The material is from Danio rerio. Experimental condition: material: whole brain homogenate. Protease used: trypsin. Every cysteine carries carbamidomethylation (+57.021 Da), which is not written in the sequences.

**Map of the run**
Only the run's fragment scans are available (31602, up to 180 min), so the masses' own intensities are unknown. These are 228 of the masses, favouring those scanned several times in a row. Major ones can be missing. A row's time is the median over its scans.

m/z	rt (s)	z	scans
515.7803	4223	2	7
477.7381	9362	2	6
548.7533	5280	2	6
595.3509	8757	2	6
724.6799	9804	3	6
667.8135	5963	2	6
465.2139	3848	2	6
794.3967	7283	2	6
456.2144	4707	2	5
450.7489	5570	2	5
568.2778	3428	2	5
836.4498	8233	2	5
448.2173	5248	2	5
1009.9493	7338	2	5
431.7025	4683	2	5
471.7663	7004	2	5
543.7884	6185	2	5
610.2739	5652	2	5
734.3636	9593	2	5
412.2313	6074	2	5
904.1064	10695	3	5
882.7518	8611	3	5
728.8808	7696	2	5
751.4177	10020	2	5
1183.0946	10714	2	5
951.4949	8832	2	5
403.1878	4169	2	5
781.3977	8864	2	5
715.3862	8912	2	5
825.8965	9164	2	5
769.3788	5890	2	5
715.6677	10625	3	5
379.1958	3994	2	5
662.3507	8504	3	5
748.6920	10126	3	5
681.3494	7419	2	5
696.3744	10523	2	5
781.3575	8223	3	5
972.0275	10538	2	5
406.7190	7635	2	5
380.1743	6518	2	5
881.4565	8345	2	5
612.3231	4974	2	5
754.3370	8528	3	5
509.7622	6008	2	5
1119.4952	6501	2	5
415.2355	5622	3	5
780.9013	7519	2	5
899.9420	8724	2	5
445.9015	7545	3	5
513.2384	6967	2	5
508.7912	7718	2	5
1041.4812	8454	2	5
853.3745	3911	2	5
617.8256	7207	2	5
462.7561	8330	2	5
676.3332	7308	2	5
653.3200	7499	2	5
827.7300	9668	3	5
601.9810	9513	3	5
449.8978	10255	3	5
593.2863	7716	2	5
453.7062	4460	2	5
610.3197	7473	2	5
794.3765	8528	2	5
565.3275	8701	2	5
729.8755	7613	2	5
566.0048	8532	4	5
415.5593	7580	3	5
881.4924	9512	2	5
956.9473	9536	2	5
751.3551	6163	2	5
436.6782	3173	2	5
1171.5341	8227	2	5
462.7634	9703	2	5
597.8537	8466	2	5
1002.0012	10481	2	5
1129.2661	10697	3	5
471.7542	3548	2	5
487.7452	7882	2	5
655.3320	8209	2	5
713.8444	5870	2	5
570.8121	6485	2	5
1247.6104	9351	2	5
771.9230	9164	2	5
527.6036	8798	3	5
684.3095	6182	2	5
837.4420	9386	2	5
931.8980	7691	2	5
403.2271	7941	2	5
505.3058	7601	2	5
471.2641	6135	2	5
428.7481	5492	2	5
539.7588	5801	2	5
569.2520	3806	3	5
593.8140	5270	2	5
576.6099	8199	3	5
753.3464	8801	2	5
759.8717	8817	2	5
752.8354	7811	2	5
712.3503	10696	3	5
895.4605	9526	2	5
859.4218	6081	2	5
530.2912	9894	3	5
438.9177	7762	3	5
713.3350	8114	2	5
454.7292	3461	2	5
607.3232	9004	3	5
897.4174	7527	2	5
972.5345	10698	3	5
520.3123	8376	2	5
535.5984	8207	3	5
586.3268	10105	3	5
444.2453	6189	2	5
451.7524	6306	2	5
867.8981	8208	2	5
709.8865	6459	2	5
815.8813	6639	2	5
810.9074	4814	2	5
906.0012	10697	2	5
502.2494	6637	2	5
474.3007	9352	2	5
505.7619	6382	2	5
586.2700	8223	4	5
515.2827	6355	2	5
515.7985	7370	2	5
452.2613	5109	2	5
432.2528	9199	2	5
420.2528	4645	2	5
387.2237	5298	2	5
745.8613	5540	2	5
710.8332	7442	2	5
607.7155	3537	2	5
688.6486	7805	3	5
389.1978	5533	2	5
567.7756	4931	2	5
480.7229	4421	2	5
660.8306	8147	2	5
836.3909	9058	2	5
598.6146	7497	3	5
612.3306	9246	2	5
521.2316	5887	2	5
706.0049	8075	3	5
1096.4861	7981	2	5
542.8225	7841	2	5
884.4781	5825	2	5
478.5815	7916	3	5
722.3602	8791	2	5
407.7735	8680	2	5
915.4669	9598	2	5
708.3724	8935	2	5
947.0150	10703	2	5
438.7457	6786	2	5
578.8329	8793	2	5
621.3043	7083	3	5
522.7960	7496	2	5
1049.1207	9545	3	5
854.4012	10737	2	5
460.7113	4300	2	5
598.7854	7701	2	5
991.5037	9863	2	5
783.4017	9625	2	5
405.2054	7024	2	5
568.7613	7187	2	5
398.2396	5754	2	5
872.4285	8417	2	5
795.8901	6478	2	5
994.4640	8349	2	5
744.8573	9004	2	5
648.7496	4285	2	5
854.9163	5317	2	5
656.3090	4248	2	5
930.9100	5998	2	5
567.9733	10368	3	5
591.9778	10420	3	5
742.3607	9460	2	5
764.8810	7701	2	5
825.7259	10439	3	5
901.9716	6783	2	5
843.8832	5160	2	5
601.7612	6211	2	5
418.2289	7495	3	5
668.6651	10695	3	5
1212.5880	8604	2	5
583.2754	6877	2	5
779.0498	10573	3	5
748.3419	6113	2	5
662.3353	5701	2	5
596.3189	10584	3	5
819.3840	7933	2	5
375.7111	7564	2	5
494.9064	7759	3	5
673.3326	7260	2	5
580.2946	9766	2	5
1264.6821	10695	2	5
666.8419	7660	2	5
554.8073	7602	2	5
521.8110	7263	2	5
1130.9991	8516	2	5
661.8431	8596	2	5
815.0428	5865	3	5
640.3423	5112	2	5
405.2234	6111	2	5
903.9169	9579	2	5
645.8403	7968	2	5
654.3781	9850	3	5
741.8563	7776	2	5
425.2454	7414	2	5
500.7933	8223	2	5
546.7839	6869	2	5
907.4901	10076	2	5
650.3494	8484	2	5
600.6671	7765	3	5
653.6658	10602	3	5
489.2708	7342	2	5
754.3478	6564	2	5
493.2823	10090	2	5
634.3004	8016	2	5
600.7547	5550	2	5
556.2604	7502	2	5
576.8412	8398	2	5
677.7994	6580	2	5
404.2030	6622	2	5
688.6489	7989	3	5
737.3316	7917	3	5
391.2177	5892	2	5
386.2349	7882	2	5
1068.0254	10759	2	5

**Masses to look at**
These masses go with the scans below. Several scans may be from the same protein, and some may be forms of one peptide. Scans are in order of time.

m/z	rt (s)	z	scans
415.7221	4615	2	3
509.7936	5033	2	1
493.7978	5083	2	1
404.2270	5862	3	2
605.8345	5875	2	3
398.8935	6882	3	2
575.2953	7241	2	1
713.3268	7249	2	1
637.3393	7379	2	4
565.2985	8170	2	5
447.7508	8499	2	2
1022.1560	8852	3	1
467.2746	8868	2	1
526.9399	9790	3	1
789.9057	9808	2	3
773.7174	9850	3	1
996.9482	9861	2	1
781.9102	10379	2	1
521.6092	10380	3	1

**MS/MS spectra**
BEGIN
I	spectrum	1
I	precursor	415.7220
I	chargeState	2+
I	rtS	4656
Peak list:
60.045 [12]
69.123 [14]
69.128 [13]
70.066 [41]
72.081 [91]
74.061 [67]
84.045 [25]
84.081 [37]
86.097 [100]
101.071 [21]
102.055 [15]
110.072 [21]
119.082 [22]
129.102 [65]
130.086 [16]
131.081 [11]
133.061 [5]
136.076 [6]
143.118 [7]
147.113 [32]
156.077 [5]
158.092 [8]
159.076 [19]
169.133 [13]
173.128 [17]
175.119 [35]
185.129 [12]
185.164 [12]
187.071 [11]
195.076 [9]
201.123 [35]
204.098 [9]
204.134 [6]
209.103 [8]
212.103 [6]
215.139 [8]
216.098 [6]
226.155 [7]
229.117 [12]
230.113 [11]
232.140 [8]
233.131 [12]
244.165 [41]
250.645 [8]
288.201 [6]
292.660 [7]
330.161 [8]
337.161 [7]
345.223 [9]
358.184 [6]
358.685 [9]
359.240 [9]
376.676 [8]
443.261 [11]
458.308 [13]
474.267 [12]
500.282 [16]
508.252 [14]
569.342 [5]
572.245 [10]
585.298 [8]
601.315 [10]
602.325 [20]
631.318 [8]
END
Ranked matches:
1. VEQELGR (very high)
Source protein: ATP synthase peripheral stalk subunit OSCP, mitochondrial (atp5po, Q6DRD1)
Identified fragments: V immonium (72.081), E-H2O immonium (84.045), L/I immonium (86.097), Q immonium (101.071), E immonium (102.055), y1-NH3 (158.092), y1 (175.119), a2 (201.123), b2 (229.117), y2 (232.140), y5-H2O++ (292.660), y3 (345.223), y4 (474.267), y5-NH3 (585.298), y5 (602.325)

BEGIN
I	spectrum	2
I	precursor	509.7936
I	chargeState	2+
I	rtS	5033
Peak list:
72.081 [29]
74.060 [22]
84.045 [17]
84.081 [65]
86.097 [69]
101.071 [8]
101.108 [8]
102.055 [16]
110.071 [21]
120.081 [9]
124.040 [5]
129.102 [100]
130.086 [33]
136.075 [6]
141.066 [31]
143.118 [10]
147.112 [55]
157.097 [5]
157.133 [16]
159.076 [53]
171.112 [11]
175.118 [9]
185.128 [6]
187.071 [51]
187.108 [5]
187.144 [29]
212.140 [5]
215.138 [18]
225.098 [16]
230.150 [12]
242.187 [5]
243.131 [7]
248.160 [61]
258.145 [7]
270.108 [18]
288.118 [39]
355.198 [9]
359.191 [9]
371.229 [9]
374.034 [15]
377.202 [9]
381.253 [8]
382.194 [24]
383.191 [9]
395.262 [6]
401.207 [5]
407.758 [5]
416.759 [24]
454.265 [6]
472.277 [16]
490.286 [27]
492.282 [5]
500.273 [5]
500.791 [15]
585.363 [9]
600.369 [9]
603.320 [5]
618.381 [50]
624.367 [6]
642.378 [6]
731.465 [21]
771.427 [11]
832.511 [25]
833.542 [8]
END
Ranked matches:
1. GETIKLETK (very high)
Source protein: ATP synthase peripheral stalk subunit OSCP, mitochondrial (atp5po, Q6DRD1)
Identified fragments: T immonium (74.060), E-H2O immonium (84.045), K-NH3 immonium (84.081), L/I immonium (86.097), K immonium (101.108), E immonium (102.055), y1-H2O (129.102), y1-NH3 (130.086), y1 (147.112), a2 (159.076), b2 (187.071), int TI-CO (187.144), int TI (215.138), y2-H2O (230.150), int IK (242.187), int LE (243.131), y2 (248.160), b3-H2O (270.108), b3 (288.118), y3-H2O (359.191), int KLE (371.229), y3 (377.202), b4-H2O (383.191), y7-H2O++ (407.758), y7++ (416.759), y4-H2O (472.277), y4 (490.286), p-H2O++ (500.791), y5-H2O (600.369), y5 (618.381), b6-H2O (624.367), b6 (642.378), y6 (731.465), b7 (771.427), y7 (832.511)

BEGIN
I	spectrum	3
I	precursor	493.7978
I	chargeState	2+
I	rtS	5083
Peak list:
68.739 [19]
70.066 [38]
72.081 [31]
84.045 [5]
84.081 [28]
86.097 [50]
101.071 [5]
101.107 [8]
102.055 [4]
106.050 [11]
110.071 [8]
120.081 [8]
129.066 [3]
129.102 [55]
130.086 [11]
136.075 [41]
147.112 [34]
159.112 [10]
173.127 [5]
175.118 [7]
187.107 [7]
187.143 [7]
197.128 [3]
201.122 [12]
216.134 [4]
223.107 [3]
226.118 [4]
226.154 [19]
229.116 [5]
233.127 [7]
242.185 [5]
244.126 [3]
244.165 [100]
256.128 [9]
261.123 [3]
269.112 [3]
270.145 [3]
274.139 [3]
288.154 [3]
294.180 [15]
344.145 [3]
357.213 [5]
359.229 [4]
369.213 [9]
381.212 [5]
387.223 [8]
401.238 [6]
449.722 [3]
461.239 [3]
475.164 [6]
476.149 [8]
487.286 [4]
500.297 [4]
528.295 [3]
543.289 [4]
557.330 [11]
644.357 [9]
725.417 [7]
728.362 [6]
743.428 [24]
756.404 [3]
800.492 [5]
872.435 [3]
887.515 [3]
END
Ranked matches:
1. VSSLIKDPK (very high)
Source protein: ATP synthase peripheral stalk subunit OSCP, mitochondrial (atp5po, Q6DRD1)
Identified fragments: P immonium (70.066), V immonium (72.081), K-NH3 immonium (84.081), L/I immonium (86.097), K immonium (101.107), y1-H2O (129.102), y1-NH3 (130.086), y1 (147.112), a2 (159.112), int SL-CO (173.127), b2 (187.107), int SL (201.122), y2-H2O (226.154), int IK (242.185), y2 (244.165), b3-H2O (256.128), int SSL-H2O (270.145), b3 (274.139), int SSL (288.154), int IKD (357.213), a4 (359.229), b4-H2O (369.213), b4 (387.223), int SSLI (401.238), y4 (487.286), b7-H2O (725.417), b7 (743.428), y7 (800.492), y8 (887.515)

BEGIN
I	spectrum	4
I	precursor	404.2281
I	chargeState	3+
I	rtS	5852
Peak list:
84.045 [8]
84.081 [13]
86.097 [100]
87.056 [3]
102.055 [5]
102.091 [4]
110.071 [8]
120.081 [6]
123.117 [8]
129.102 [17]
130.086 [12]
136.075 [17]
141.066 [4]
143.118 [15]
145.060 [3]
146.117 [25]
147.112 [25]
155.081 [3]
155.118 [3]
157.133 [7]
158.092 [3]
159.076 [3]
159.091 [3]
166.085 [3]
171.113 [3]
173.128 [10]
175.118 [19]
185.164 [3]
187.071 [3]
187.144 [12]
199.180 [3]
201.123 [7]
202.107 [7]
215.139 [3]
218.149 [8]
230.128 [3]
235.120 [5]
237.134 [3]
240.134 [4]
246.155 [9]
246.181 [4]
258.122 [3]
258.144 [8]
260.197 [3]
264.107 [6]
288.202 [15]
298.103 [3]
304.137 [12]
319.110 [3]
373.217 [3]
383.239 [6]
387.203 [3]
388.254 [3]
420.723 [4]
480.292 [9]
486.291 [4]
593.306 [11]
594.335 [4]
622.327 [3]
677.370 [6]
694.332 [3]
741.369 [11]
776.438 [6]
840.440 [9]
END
Ranked matches:
1. LSGIVM(+15.99)NPHVK (high)
Source protein: ATP synthase peripheral stalk subunit OSCP, mitochondrial (atp5po, Q6DRD1)
Identified fragments: K-NH3 immonium (84.081), L/I immonium (86.097), N immonium (87.056), H immonium (110.071), y1-H2O (129.102), y1-NH3 (130.086), int GI-CO (143.118), int SG (145.060), y1 (147.112), int GI (171.113), a2 (173.128), b2 (201.123), int PH (235.120), int HV (237.134), b3-H2O (240.134), y2 (246.181), b3 (258.144), y3 (383.239), y7++ (420.723), y4 (480.292), y5 (594.335), y6-CH4SO (677.370), y6 (741.369), y7-CH4SO (776.438), y7 (840.440)

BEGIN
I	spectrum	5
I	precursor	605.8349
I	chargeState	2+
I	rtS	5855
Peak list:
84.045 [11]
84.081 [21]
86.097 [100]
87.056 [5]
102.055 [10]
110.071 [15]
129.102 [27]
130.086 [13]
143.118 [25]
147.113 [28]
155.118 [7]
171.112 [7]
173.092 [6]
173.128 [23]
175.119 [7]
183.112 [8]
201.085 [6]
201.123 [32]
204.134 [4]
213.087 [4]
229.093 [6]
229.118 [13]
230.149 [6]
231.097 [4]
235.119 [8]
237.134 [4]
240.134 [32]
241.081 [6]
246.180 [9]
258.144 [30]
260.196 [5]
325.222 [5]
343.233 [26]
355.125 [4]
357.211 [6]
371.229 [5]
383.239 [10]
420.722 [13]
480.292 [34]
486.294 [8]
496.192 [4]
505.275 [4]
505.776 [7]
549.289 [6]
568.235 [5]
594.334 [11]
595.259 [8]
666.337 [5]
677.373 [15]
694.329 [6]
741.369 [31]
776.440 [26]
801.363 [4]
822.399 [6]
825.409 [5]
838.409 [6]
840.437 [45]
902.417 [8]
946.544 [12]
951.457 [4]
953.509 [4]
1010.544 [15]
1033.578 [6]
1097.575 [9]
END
The same neutral mass as scan 4, in a different charge state and at about the same time. Shared peaks include that scan's y1, y2, y3, y4, y5, y6, y7 and y7++.
Ranked matches:
1. LSGIVM(+15.99)NPHVK (very high)
Source protein: ATP synthase peripheral stalk subunit OSCP, mitochondrial (atp5po, Q6DRD1)
Identified fragments: K-NH3 immonium (84.081), L/I immonium (86.097), N immonium (87.056), H immonium (110.071), y1-H2O (129.102), y1-NH3 (130.086), int GI-CO (143.118), y1 (147.113), int GI (171.112), a2 (173.128), b2-H2O (183.112), b2 (201.123), a3 (230.149), int PH (235.119), int HV (237.134), b3-H2O (240.134), y2 (246.180), b3 (258.144), a4 (343.233), int SGIV (357.211), b4 (371.229), y3 (383.239), y7++ (420.722), y4 (480.292), y9++ (505.776), y10++ (549.289), y5 (594.334), y6-CH4SO (677.373), y6 (741.369), y7-CH4SO (776.440), y7 (840.437), y9-CH4SO (946.544), y9 (1010.544), y10-CH4SO (1033.578), y10 (1097.575)

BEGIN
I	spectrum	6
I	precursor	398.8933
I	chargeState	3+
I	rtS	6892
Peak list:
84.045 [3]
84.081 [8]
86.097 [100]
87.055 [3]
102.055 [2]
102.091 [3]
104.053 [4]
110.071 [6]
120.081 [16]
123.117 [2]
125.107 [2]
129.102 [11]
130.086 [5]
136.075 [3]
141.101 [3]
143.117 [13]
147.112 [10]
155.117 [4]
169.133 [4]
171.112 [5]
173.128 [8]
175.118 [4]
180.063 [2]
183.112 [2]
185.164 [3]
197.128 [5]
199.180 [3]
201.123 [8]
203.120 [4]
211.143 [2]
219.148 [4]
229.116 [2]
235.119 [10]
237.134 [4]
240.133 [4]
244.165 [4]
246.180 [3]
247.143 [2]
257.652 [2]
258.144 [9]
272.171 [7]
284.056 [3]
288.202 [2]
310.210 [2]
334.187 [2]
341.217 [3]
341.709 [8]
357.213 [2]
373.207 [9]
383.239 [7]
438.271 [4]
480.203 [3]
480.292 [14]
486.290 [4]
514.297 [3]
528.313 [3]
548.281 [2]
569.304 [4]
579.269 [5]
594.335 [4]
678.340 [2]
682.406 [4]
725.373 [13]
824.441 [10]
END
Relative to scan 5, the neutral mass is about 16.00 Da lighter. Shared peaks include that scan's b2, b3, y1, y2, y3, y4 and y5. Moved by the same mass: scan 5's y6 to 725.373, y7 to 824.441.
Ranked matches:
1. LSGIVMNPHVK (very high)
Source protein: ATP synthase peripheral stalk subunit OSCP, mitochondrial (atp5po, Q6DRD1)
Identified fragments: K-NH3 immonium (84.081), L/I immonium (86.097), N immonium (87.055), M immonium (104.053), H immonium (110.071), y1-H2O (129.102), y1-NH3 (130.086), int GI-CO (143.117), y1 (147.112), int GI (171.112), a2 (173.128), b2-H2O (183.112), b2 (201.123), int PH (235.119), int HV (237.134), b3-H2O (240.133), y2 (246.180), b3 (258.144), int PHV (334.187), int SGIV (357.213), y3 (383.239), int MNPH (480.203), y4 (480.292), y5 (594.335), y6 (725.373), y7 (824.441)

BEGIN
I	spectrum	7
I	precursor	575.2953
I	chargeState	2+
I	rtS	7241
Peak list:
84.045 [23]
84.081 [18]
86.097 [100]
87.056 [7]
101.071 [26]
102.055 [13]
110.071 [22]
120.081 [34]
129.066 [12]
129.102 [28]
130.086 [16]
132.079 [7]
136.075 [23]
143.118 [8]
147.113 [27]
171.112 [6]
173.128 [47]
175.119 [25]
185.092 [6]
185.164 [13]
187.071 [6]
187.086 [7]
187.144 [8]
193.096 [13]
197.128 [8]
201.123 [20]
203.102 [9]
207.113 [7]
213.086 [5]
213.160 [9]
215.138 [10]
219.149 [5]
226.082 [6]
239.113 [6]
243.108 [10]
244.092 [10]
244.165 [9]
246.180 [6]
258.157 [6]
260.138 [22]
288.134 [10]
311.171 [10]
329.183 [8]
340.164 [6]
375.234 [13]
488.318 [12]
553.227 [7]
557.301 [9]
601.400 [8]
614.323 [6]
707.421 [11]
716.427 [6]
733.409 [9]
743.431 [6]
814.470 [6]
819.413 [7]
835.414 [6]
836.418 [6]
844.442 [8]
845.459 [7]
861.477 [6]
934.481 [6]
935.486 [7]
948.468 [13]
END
Ranked matches:
1. TNVGGERSTTK (moderate)
Source protein: Sentrin-specific protease 7b isoform X1 (senp7b, A0A8M2B8Q7), if the peptide is right
Identified fragments: E-H2O immonium (84.045), K-NH3 immonium (84.081), N immonium (87.056), E immonium (102.055), y1-H2O (129.102), y1-NH3 (130.086), y1 (147.113), y8 (835.414), y8 isotope (836.418), y9 (934.481)

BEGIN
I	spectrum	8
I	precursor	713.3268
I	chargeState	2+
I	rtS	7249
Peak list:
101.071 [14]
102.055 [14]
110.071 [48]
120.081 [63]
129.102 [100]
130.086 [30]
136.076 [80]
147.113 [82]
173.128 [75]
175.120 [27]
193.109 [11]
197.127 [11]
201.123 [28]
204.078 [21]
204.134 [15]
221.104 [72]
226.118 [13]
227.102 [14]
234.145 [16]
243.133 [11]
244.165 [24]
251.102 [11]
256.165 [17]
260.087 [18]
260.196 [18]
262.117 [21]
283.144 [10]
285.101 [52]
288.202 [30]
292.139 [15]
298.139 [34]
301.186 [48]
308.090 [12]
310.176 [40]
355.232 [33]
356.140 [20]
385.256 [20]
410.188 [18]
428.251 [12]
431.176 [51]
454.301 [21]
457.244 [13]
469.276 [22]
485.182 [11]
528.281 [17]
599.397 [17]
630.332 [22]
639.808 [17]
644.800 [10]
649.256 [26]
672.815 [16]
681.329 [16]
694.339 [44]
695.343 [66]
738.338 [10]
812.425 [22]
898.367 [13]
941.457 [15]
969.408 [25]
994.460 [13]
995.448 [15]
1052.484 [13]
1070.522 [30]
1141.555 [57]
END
Ranked matches:
1. M(+15.99)HAEEGLNAFYK (very high)
Source protein: a variant or close relative of Solute carrier family 25 member 3 (slc25a3b, Q7ZV45)
Identified fragments: E immonium (102.055), H immonium (110.071), F immonium (120.081), y1-H2O (129.102), y1-NH3 (130.086), Y immonium (136.076), y1 (147.113), b2-CH4SO (221.104), b2 (285.101), b3-CH4SO (292.139), y2 (310.176), b3 (356.140), y3 (457.244), b4 (485.182), y4 (528.281), y11++ (639.808), p-CH4SO++ (681.329), y7 (812.425), b8 (898.367), b9 (969.408), b10-CH4SO (1052.484), y9 (1070.522), y10 (1141.555)

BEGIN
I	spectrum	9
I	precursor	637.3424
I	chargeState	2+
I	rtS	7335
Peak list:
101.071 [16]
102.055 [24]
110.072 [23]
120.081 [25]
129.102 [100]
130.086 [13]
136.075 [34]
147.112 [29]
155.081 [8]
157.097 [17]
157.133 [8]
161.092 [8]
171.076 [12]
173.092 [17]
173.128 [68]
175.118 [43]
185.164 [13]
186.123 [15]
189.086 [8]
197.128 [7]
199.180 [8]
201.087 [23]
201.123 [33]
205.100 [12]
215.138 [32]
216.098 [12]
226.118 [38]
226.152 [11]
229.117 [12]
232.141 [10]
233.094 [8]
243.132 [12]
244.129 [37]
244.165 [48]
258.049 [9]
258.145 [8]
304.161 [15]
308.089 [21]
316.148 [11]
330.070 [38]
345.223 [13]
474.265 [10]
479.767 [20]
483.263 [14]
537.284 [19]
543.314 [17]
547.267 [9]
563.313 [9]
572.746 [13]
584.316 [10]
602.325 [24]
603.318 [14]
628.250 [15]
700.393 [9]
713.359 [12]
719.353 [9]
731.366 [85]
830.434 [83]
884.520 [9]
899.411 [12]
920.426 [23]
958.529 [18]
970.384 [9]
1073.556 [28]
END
Relative to scan 1, this peptide measures about 443.24 Da heavier. Shared peaks include that scan's y1, y2, y3, y4 and y5.
Ranked matches:
1. SLDKVEQELGR (very high)
Source protein: ATP synthase peripheral stalk subunit OSCP, mitochondrial (atp5po, Q6DRD1)
Identified fragments: Q immonium (101.071), E immonium (102.055), a2 (173.128), y1 (175.118), b2 (201.123), y2 (232.141), b3 (316.148), y3 (345.223), y4 (474.265), y8++ (479.767), y9++ (537.284), b5 (543.314), y5-H2O (584.316), y5 (602.325), y6-H2O (713.359), y6 (731.366), y7 (830.434), y8 (958.529), y9 (1073.556)

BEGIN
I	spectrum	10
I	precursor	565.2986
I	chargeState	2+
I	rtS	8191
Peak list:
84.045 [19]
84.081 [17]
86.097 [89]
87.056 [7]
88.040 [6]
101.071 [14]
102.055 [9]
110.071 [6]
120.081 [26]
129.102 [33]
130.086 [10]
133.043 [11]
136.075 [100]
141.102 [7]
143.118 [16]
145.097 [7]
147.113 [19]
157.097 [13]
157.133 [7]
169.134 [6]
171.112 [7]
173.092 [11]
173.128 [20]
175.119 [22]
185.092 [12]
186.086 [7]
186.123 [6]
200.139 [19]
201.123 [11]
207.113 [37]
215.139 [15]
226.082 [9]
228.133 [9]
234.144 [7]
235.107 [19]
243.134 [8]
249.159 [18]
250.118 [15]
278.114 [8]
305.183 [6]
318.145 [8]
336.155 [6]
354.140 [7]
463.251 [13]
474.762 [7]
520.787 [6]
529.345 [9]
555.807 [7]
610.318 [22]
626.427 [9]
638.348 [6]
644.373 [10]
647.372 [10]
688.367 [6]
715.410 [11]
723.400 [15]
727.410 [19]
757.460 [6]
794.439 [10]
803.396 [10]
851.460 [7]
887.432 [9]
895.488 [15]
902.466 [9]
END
Ranked matches:
1. YATALFSAASK (very high)
Source protein: ATP synthase peripheral stalk subunit OSCP, mitochondrial (atp5po, Q6DRD1)
Identified fragments: K-NH3 immonium (84.081), L/I immonium (86.097), F immonium (120.081), y1-H2O (129.102), y1-NH3 (130.086), Y immonium (136.075), int AT-CO (145.097), y1 (147.113), int AT (173.092), a2 (207.113), y2 (234.144), b2 (235.107), y3 (305.183), b3-H2O (318.145), b3 (336.155), y5 (463.251), y10-H2O++ (474.762), y6 (610.318), y7 (723.400), y8 (794.439), y9 (895.488)

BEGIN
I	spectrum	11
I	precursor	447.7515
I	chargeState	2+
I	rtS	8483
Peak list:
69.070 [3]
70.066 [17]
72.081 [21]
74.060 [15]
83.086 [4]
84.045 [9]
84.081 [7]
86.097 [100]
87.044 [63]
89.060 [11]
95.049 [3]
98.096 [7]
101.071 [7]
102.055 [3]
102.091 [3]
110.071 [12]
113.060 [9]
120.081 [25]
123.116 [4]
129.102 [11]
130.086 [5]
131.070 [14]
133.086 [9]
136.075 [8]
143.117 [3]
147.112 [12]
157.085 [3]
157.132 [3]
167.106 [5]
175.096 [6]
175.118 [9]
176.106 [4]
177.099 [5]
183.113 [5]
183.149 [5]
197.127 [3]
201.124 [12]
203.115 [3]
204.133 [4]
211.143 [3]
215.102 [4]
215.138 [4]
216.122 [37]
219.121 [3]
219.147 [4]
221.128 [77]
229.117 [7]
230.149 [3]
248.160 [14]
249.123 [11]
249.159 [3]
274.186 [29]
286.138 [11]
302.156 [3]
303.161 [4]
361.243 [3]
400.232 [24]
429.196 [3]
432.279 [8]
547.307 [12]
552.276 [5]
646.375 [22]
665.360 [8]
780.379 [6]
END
Ranked matches:
1. TFVDALTK (very high)
Source protein: ATP synthase peripheral stalk subunit OSCP, mitochondrial (atp5po, Q6DRD1)
Identified fragments: V immonium (72.081), a1 (74.060), K-NH3 immonium (84.081), L/I immonium (86.097), F immonium (120.081), y1-H2O (129.102), y1-NH3 (130.086), y1 (147.112), int LT-H2O (197.127), int VD (215.102), int LT (215.138), a2 (221.128), y2-H2O (230.149), y2 (248.160), b2 (249.123), int VDA (286.138), y3 (361.243), y4 (432.279), y5 (547.307), y6 (646.375)

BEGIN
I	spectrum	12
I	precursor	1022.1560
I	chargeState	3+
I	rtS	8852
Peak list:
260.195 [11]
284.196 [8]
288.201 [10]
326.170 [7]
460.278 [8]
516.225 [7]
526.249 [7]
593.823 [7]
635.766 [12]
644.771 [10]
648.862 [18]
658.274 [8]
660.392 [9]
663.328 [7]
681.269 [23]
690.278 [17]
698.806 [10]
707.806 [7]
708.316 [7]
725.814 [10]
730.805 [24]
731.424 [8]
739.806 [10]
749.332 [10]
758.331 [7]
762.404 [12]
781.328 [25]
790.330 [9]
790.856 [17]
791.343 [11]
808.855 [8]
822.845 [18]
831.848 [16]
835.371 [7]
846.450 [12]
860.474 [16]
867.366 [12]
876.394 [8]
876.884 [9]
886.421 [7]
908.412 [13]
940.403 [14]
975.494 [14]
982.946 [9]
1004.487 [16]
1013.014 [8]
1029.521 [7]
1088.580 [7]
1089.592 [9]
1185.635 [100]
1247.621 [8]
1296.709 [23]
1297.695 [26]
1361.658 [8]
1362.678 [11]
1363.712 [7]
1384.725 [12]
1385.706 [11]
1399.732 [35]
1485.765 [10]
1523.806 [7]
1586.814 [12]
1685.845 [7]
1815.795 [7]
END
Ranked matches:
1. M(+15.99)M(+15.99)SAHRGEVTCSVTTAQPLDEASLAELK (very high)
Source protein: ATP synthase peripheral stalk subunit OSCP, mitochondrial (atp5po, Q6DRD1)
Identified fragments: y2 (260.195), int PLD (326.170), y4 (460.278), b9++ (516.225), int PLDEA (526.249), y6 (660.392), b12-H2O++ (681.269), b12++ (690.278), b13-H2O++ (730.805), y7 (731.424), b13++ (739.806), b14-H2O++ (781.328), b14++ (790.330), b15-H2O++ (831.848), y8 (860.474), b16-H2O++ (867.366), b16++ (876.394), b17++ (940.403), y9 (975.494), y10 (1088.580), y10 isotope (1089.592), y11 (1185.635), y13 (1384.725), y26++ (1385.706), y14 (1485.765), y15 (1586.814), b17-CH4SO (1815.795)

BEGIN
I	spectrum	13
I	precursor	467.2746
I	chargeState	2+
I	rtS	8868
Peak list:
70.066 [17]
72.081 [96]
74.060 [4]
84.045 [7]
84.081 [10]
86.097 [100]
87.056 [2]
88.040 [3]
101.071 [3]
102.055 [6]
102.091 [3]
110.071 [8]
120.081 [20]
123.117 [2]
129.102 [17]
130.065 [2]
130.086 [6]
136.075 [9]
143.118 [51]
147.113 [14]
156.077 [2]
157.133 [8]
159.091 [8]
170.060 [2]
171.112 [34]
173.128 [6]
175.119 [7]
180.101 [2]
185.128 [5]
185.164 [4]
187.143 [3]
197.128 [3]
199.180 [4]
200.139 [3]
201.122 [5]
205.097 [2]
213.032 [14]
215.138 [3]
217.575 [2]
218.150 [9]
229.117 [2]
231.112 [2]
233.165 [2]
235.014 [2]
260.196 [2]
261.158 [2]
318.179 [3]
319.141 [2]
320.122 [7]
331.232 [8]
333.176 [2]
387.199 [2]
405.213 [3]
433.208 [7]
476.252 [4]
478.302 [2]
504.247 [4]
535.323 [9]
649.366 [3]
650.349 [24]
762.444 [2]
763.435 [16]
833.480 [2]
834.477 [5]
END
Ranked matches:
1. VANFLELK (very low)
Source protein: Protein PTHB1 isoform X1 (bbs9, A0A8M3AT49), if the peptide is right
Identified fragments: V immonium (72.081), E-H2O immonium (84.045), K-NH3 immonium (84.081), L/I immonium (86.097), N immonium (87.056), E immonium (102.055), F immonium (120.081), y1-H2O (129.102), y1-NH3 (130.086), a2 (143.118), y1 (147.113), b2 (171.112), int FL-CO (233.165), y2 (260.196), int FL (261.158), int NFLE (504.247), y6 (763.435), y7 (834.477)

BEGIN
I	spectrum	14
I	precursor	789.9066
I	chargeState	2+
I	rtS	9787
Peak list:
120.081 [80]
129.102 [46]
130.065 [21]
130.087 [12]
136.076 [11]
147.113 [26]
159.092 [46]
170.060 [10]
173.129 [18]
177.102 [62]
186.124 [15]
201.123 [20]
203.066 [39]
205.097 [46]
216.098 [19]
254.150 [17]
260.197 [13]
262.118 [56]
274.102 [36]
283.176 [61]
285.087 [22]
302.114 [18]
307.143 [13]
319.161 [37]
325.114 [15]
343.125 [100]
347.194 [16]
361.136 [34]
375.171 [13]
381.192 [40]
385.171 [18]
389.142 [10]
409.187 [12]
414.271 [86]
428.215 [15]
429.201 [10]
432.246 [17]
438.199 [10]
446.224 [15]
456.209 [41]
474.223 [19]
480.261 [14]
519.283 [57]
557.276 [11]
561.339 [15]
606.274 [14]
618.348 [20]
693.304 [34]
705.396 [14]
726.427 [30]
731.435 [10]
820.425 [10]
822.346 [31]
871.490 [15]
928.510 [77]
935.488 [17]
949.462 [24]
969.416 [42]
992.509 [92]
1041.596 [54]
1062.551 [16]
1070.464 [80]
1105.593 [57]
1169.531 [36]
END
Ranked matches:
1. SDASILGGM(+15.99)IVSIGDK (very high)
Source protein: ATP synthase peripheral stalk subunit OSCP, mitochondrial (atp5po, Q6DRD1)
Identified fragments: y1-H2O (129.102), y1-NH3 (130.087), y1 (147.113), b2 (203.066), b3 (274.102), y3 (319.161), b4-H2O (343.125), b4 (361.136), int LGGM(+15.99) (375.171), y4 (432.246), a5 (446.224), b5-H2O (456.209), b5 (474.223), y5 (519.283), y6 (618.348), y7 (731.435), y9-CH4SO (871.490), y10-CH4SO (928.510), y9 (935.488), y10 (992.509), y11-CH4SO (1041.596), y11 (1105.593)
Likely co-fragmented peptide: WDSQIEDGSFPGKI/2 at m/z 789.87, with y2 (260.197), b2 (302.114), y4 (414.271), y5 (561.339), y7 (705.396), y8 (820.425), y9 (949.462), y10 (1062.551)

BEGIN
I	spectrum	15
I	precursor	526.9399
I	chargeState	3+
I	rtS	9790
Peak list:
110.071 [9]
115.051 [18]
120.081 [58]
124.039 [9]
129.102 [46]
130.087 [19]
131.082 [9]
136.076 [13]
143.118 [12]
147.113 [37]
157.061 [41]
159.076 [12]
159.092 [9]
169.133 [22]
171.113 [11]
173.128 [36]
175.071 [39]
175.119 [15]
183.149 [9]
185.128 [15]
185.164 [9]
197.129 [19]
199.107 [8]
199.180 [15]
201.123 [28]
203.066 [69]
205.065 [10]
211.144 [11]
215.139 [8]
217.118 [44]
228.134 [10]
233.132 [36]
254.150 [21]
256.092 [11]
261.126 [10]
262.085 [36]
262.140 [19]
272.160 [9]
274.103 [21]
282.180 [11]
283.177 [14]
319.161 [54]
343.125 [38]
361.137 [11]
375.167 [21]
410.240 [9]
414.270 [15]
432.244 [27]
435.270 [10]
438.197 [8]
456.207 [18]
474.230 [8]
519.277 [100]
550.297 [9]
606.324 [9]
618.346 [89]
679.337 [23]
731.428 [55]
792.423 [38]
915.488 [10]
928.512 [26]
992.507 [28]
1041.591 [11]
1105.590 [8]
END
Same neutral mass as scan 14, in a different charge state and at about the same time. Recurring here: scan 14's y1, y3, y4, y5, y6, y7, y10 and y11.
Ranked matches:
1. SDASILGGM(+15.99)IVSIGDK (very high)
Source protein: ATP synthase peripheral stalk subunit OSCP, mitochondrial (atp5po, Q6DRD1)
Identified fragments: int GG (115.051), y1-H2O (129.102), y1-NH3 (130.087), int AS-CO (131.082), int LG-CO (143.118), y1 (147.113), int AS (159.076), int LG (171.113), int SI-CO (173.128), a2 (175.071), int SI (201.123), b2 (203.066), int GM(+15.99) (205.065), int LGG (228.134), int M(+15.99)I-CO (233.132), int ASI-H2O (254.150), b3-H2O (256.092), int M(+15.99)I (261.126), int GGM(+15.99) (262.085), y2 (262.140), int ASI (272.160), b3 (274.103), y3 (319.161), b4-H2O (343.125), b4 (361.137), int LGGM(+15.99) (375.167), y4 (432.244), b5-H2O (456.207), y5 (519.277), y6 (618.346), y7 (731.428), y10-CH4SO (928.512), y10 (992.507), y11-CH4SO (1041.591), y11 (1105.590)

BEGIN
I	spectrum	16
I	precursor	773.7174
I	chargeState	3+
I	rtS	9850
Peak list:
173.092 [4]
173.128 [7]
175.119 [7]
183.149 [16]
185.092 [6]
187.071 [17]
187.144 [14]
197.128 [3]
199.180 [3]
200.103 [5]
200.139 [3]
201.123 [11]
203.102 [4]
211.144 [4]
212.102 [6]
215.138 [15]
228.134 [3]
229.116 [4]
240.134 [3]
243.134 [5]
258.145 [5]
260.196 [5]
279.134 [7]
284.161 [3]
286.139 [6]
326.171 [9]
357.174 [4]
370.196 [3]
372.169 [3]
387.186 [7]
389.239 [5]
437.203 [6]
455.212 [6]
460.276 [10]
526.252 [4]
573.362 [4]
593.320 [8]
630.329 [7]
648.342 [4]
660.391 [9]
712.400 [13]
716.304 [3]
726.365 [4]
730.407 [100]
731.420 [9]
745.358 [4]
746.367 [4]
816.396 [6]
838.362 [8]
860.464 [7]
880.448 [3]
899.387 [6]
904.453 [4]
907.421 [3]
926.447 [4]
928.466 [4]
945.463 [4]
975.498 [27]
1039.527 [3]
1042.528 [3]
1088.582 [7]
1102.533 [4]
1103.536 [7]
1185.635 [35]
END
Against scan 12, the neutral mass is about 745.32 Da lighter. The peaks in common include that scan's y2, y4, y6, y8, y9, y10 and y11.
Ranked matches:
1. GEVTCSVTTAQPLDEASLAELK (very high)
Source protein: ATP synthase peripheral stalk subunit OSCP, mitochondrial (atp5po, Q6DRD1)
Identified fragments: b2 (187.071), a3 (258.145), y2 (260.196), b3 (286.139), int PLD (326.171), b4 (387.186), y3 (389.239), int PLDE (455.212), y4 (460.276), int PLDEA (526.252), y5 (573.362), y11++ (593.320), y12-H2O++ (648.342), y6 (660.391), y8 (860.464), y9 (975.498), y10 (1088.582), y11 (1185.635)

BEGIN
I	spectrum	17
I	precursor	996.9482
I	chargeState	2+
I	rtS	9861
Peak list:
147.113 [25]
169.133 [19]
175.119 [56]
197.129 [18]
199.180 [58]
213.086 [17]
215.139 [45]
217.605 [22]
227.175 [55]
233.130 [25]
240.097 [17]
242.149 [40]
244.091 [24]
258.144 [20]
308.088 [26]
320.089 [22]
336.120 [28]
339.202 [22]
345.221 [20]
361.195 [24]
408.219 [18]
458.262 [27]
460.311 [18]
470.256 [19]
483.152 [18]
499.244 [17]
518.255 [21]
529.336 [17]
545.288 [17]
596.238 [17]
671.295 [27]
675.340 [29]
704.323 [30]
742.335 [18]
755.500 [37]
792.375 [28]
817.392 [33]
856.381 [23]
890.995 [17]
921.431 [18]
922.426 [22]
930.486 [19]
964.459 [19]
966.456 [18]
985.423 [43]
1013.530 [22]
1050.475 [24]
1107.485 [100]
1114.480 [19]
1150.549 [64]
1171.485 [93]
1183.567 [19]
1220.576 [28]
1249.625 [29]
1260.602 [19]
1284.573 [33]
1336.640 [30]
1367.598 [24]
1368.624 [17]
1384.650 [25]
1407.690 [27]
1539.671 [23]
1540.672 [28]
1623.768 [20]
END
Ranked matches:
1. ILYGDM(+15.99)LGEENAYM(+15.99)WR (very high)
Source protein: Solute carrier family 25 member 3 (slc25a3b, Q7ZV45)
Identified fragments: y1 (175.119), a2 (199.180), b2 (227.175), int GDM(+15.99) (320.089), int YGD (336.120), y2 (361.195), int YGDM(+15.99) (483.152), y4 (671.295), y5 (742.335), y6-CH4SO (792.375), y6 (856.381), y7 (985.423), y9-CH4SO (1107.485), y8 (1114.480), y9 (1171.485), y10-CH4SO (1220.576), y10 (1284.573), y11-CH4SO (1367.598)

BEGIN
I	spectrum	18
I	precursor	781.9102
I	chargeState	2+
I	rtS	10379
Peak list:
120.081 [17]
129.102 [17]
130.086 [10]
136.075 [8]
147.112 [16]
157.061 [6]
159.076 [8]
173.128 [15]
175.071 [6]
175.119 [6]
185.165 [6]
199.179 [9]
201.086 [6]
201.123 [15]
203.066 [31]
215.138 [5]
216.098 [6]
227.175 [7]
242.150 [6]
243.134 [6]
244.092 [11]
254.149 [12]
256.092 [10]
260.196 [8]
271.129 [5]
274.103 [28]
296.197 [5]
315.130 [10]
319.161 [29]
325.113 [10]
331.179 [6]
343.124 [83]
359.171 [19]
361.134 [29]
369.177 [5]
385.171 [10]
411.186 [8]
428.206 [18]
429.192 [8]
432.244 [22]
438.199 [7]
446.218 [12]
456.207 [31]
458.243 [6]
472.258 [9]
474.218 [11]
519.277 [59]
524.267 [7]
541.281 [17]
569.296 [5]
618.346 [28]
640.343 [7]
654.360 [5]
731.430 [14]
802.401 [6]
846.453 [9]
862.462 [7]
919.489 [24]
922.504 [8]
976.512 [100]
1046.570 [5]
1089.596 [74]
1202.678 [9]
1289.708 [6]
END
Against scan 15, the neutral mass is about 15.99 Da lighter. The peaks in common include scan 15's b3, b4, y1, y3, y4, y5, y6 and y7. Moved by the same mass: that scan's y10 to 976.512, y11 to 1089.596.
Ranked matches:
1. SDASILGGMIVSIGDK (very high)
Source protein: ATP synthase peripheral stalk subunit OSCP, mitochondrial (atp5po, Q6DRD1)
Identified fragments: y1-H2O (129.102), y1-NH3 (130.086), y1 (147.112), int AS (159.076), int SI-CO (173.128), a2 (175.071), int IL-CO (199.179), int SI (201.123), b2 (203.066), int IL (227.175), b3-H2O (256.092), b3 (274.103), y3 (319.161), b4-H2O (343.124), int LGGM (359.171), b4 (361.134), y4 (432.244), b5-H2O (456.207), b5 (474.218), y5 (519.277), b6-H2O (569.296), y6 (618.346), y7 (731.430), y8 (862.462), y9 (919.489), y10 (976.512), y11 (1089.596), y12 (1202.678), y13 (1289.708)

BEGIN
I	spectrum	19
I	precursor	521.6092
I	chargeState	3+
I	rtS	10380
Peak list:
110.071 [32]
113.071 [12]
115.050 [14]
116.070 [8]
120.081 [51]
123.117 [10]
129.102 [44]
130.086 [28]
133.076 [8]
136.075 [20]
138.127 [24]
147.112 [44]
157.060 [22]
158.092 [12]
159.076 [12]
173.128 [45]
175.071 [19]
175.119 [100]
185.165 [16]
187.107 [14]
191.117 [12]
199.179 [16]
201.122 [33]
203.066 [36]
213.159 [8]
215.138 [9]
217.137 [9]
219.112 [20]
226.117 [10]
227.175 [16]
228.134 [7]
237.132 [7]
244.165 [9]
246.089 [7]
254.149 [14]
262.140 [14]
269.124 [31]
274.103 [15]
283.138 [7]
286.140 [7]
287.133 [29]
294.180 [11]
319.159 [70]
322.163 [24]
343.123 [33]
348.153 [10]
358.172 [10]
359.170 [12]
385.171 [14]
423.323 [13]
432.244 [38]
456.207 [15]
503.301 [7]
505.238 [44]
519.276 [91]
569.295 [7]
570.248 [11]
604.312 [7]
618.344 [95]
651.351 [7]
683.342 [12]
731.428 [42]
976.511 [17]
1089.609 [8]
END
Same neutral mass as scan 18, in a different charge state and at about the same time. The peaks in common include scan 18's b3, y1, y3, y4, y5, y6, y7 and y10.
Ranked matches:
1. SDASILGGMIVSIGDK (very high)
Source protein: ATP synthase peripheral stalk subunit OSCP, mitochondrial (atp5po, Q6DRD1)
Identified fragments: int GG (115.050), y1-H2O (129.102), y1-NH3 (130.086), y1 (147.112), int AS (159.076), int SI-CO (173.128), a2 (175.071), int IV-CO (185.165), int VS (187.107), int IL-CO (199.179), int SI (201.122), b2 (203.066), int IV (213.159), int IL (227.175), int LGG (228.134), int GGM (246.089), y2 (262.140), b3 (274.103), int IGD (286.140), y3 (319.159), b4-H2O (343.123), y4 (432.244), b5-H2O (456.207), y5 (519.276), b6-H2O (569.295), y6 (618.344), y7 (731.428), y10 (976.511)

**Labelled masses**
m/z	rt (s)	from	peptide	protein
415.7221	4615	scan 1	VEQELGR	atp5po
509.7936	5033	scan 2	GETIKLETK	atp5po
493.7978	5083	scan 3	VSSLIKDPK	atp5po
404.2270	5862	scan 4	LSGIVM(+15.99)NPHVK	atp5po
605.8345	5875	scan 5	LSGIVM(+15.99)NPHVK	atp5po
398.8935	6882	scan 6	LSGIVMNPHVK	atp5po
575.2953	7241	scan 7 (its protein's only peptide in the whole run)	TNVGGERSTTK (uncertain)	senp7b, if the peptide is right (rests on one peptide)
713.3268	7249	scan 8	M(+15.99)HAEEGLNAFYK	a variant or close relative of slc25a3b
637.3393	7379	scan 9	SLDKVEQELGR	atp5po
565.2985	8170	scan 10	YATALFSAASK	atp5po
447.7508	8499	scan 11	TFVDALTK	atp5po
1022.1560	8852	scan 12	M(+15.99)M(+15.99)SAHRGEVTCSVTTAQPLDEASLAELK	atp5po
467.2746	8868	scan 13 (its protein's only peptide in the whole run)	VANFLELK (only a guess)	bbs9, if the peptide is right (rests on one peptide)
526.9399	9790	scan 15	SDASILGGM(+15.99)IVSIGDK	atp5po
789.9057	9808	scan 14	SDASILGGM(+15.99)IVSIGDK	atp5po
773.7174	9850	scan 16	GEVTCSVTTAQPLDEASLAELK	atp5po
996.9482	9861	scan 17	ILYGDM(+15.99)LGEENAYM(+15.99)WR	slc25a3b
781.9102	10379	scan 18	SDASILGGMIVSIGDK	atp5po
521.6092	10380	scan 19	SDASILGGMIVSIGDK	atp5po

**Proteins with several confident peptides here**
- Scans 1, 2, 3, 4, 5, 6, 9, 10, 11, 12, 14, 15, 16, 18 and 19: 10 peptides of ATP synthase peripheral stalk subunit OSCP, mitochondrial (atp5po, Q6DRD1). These scans cover residues 38-48, 51-81, 88-95, 128-155 and 165-189 of its 209 residues.
- Scans 8 and 17: 2 peptides of Solute carrier family 25 member 3 (slc25a3b, Q7ZV45) or of its close relatives.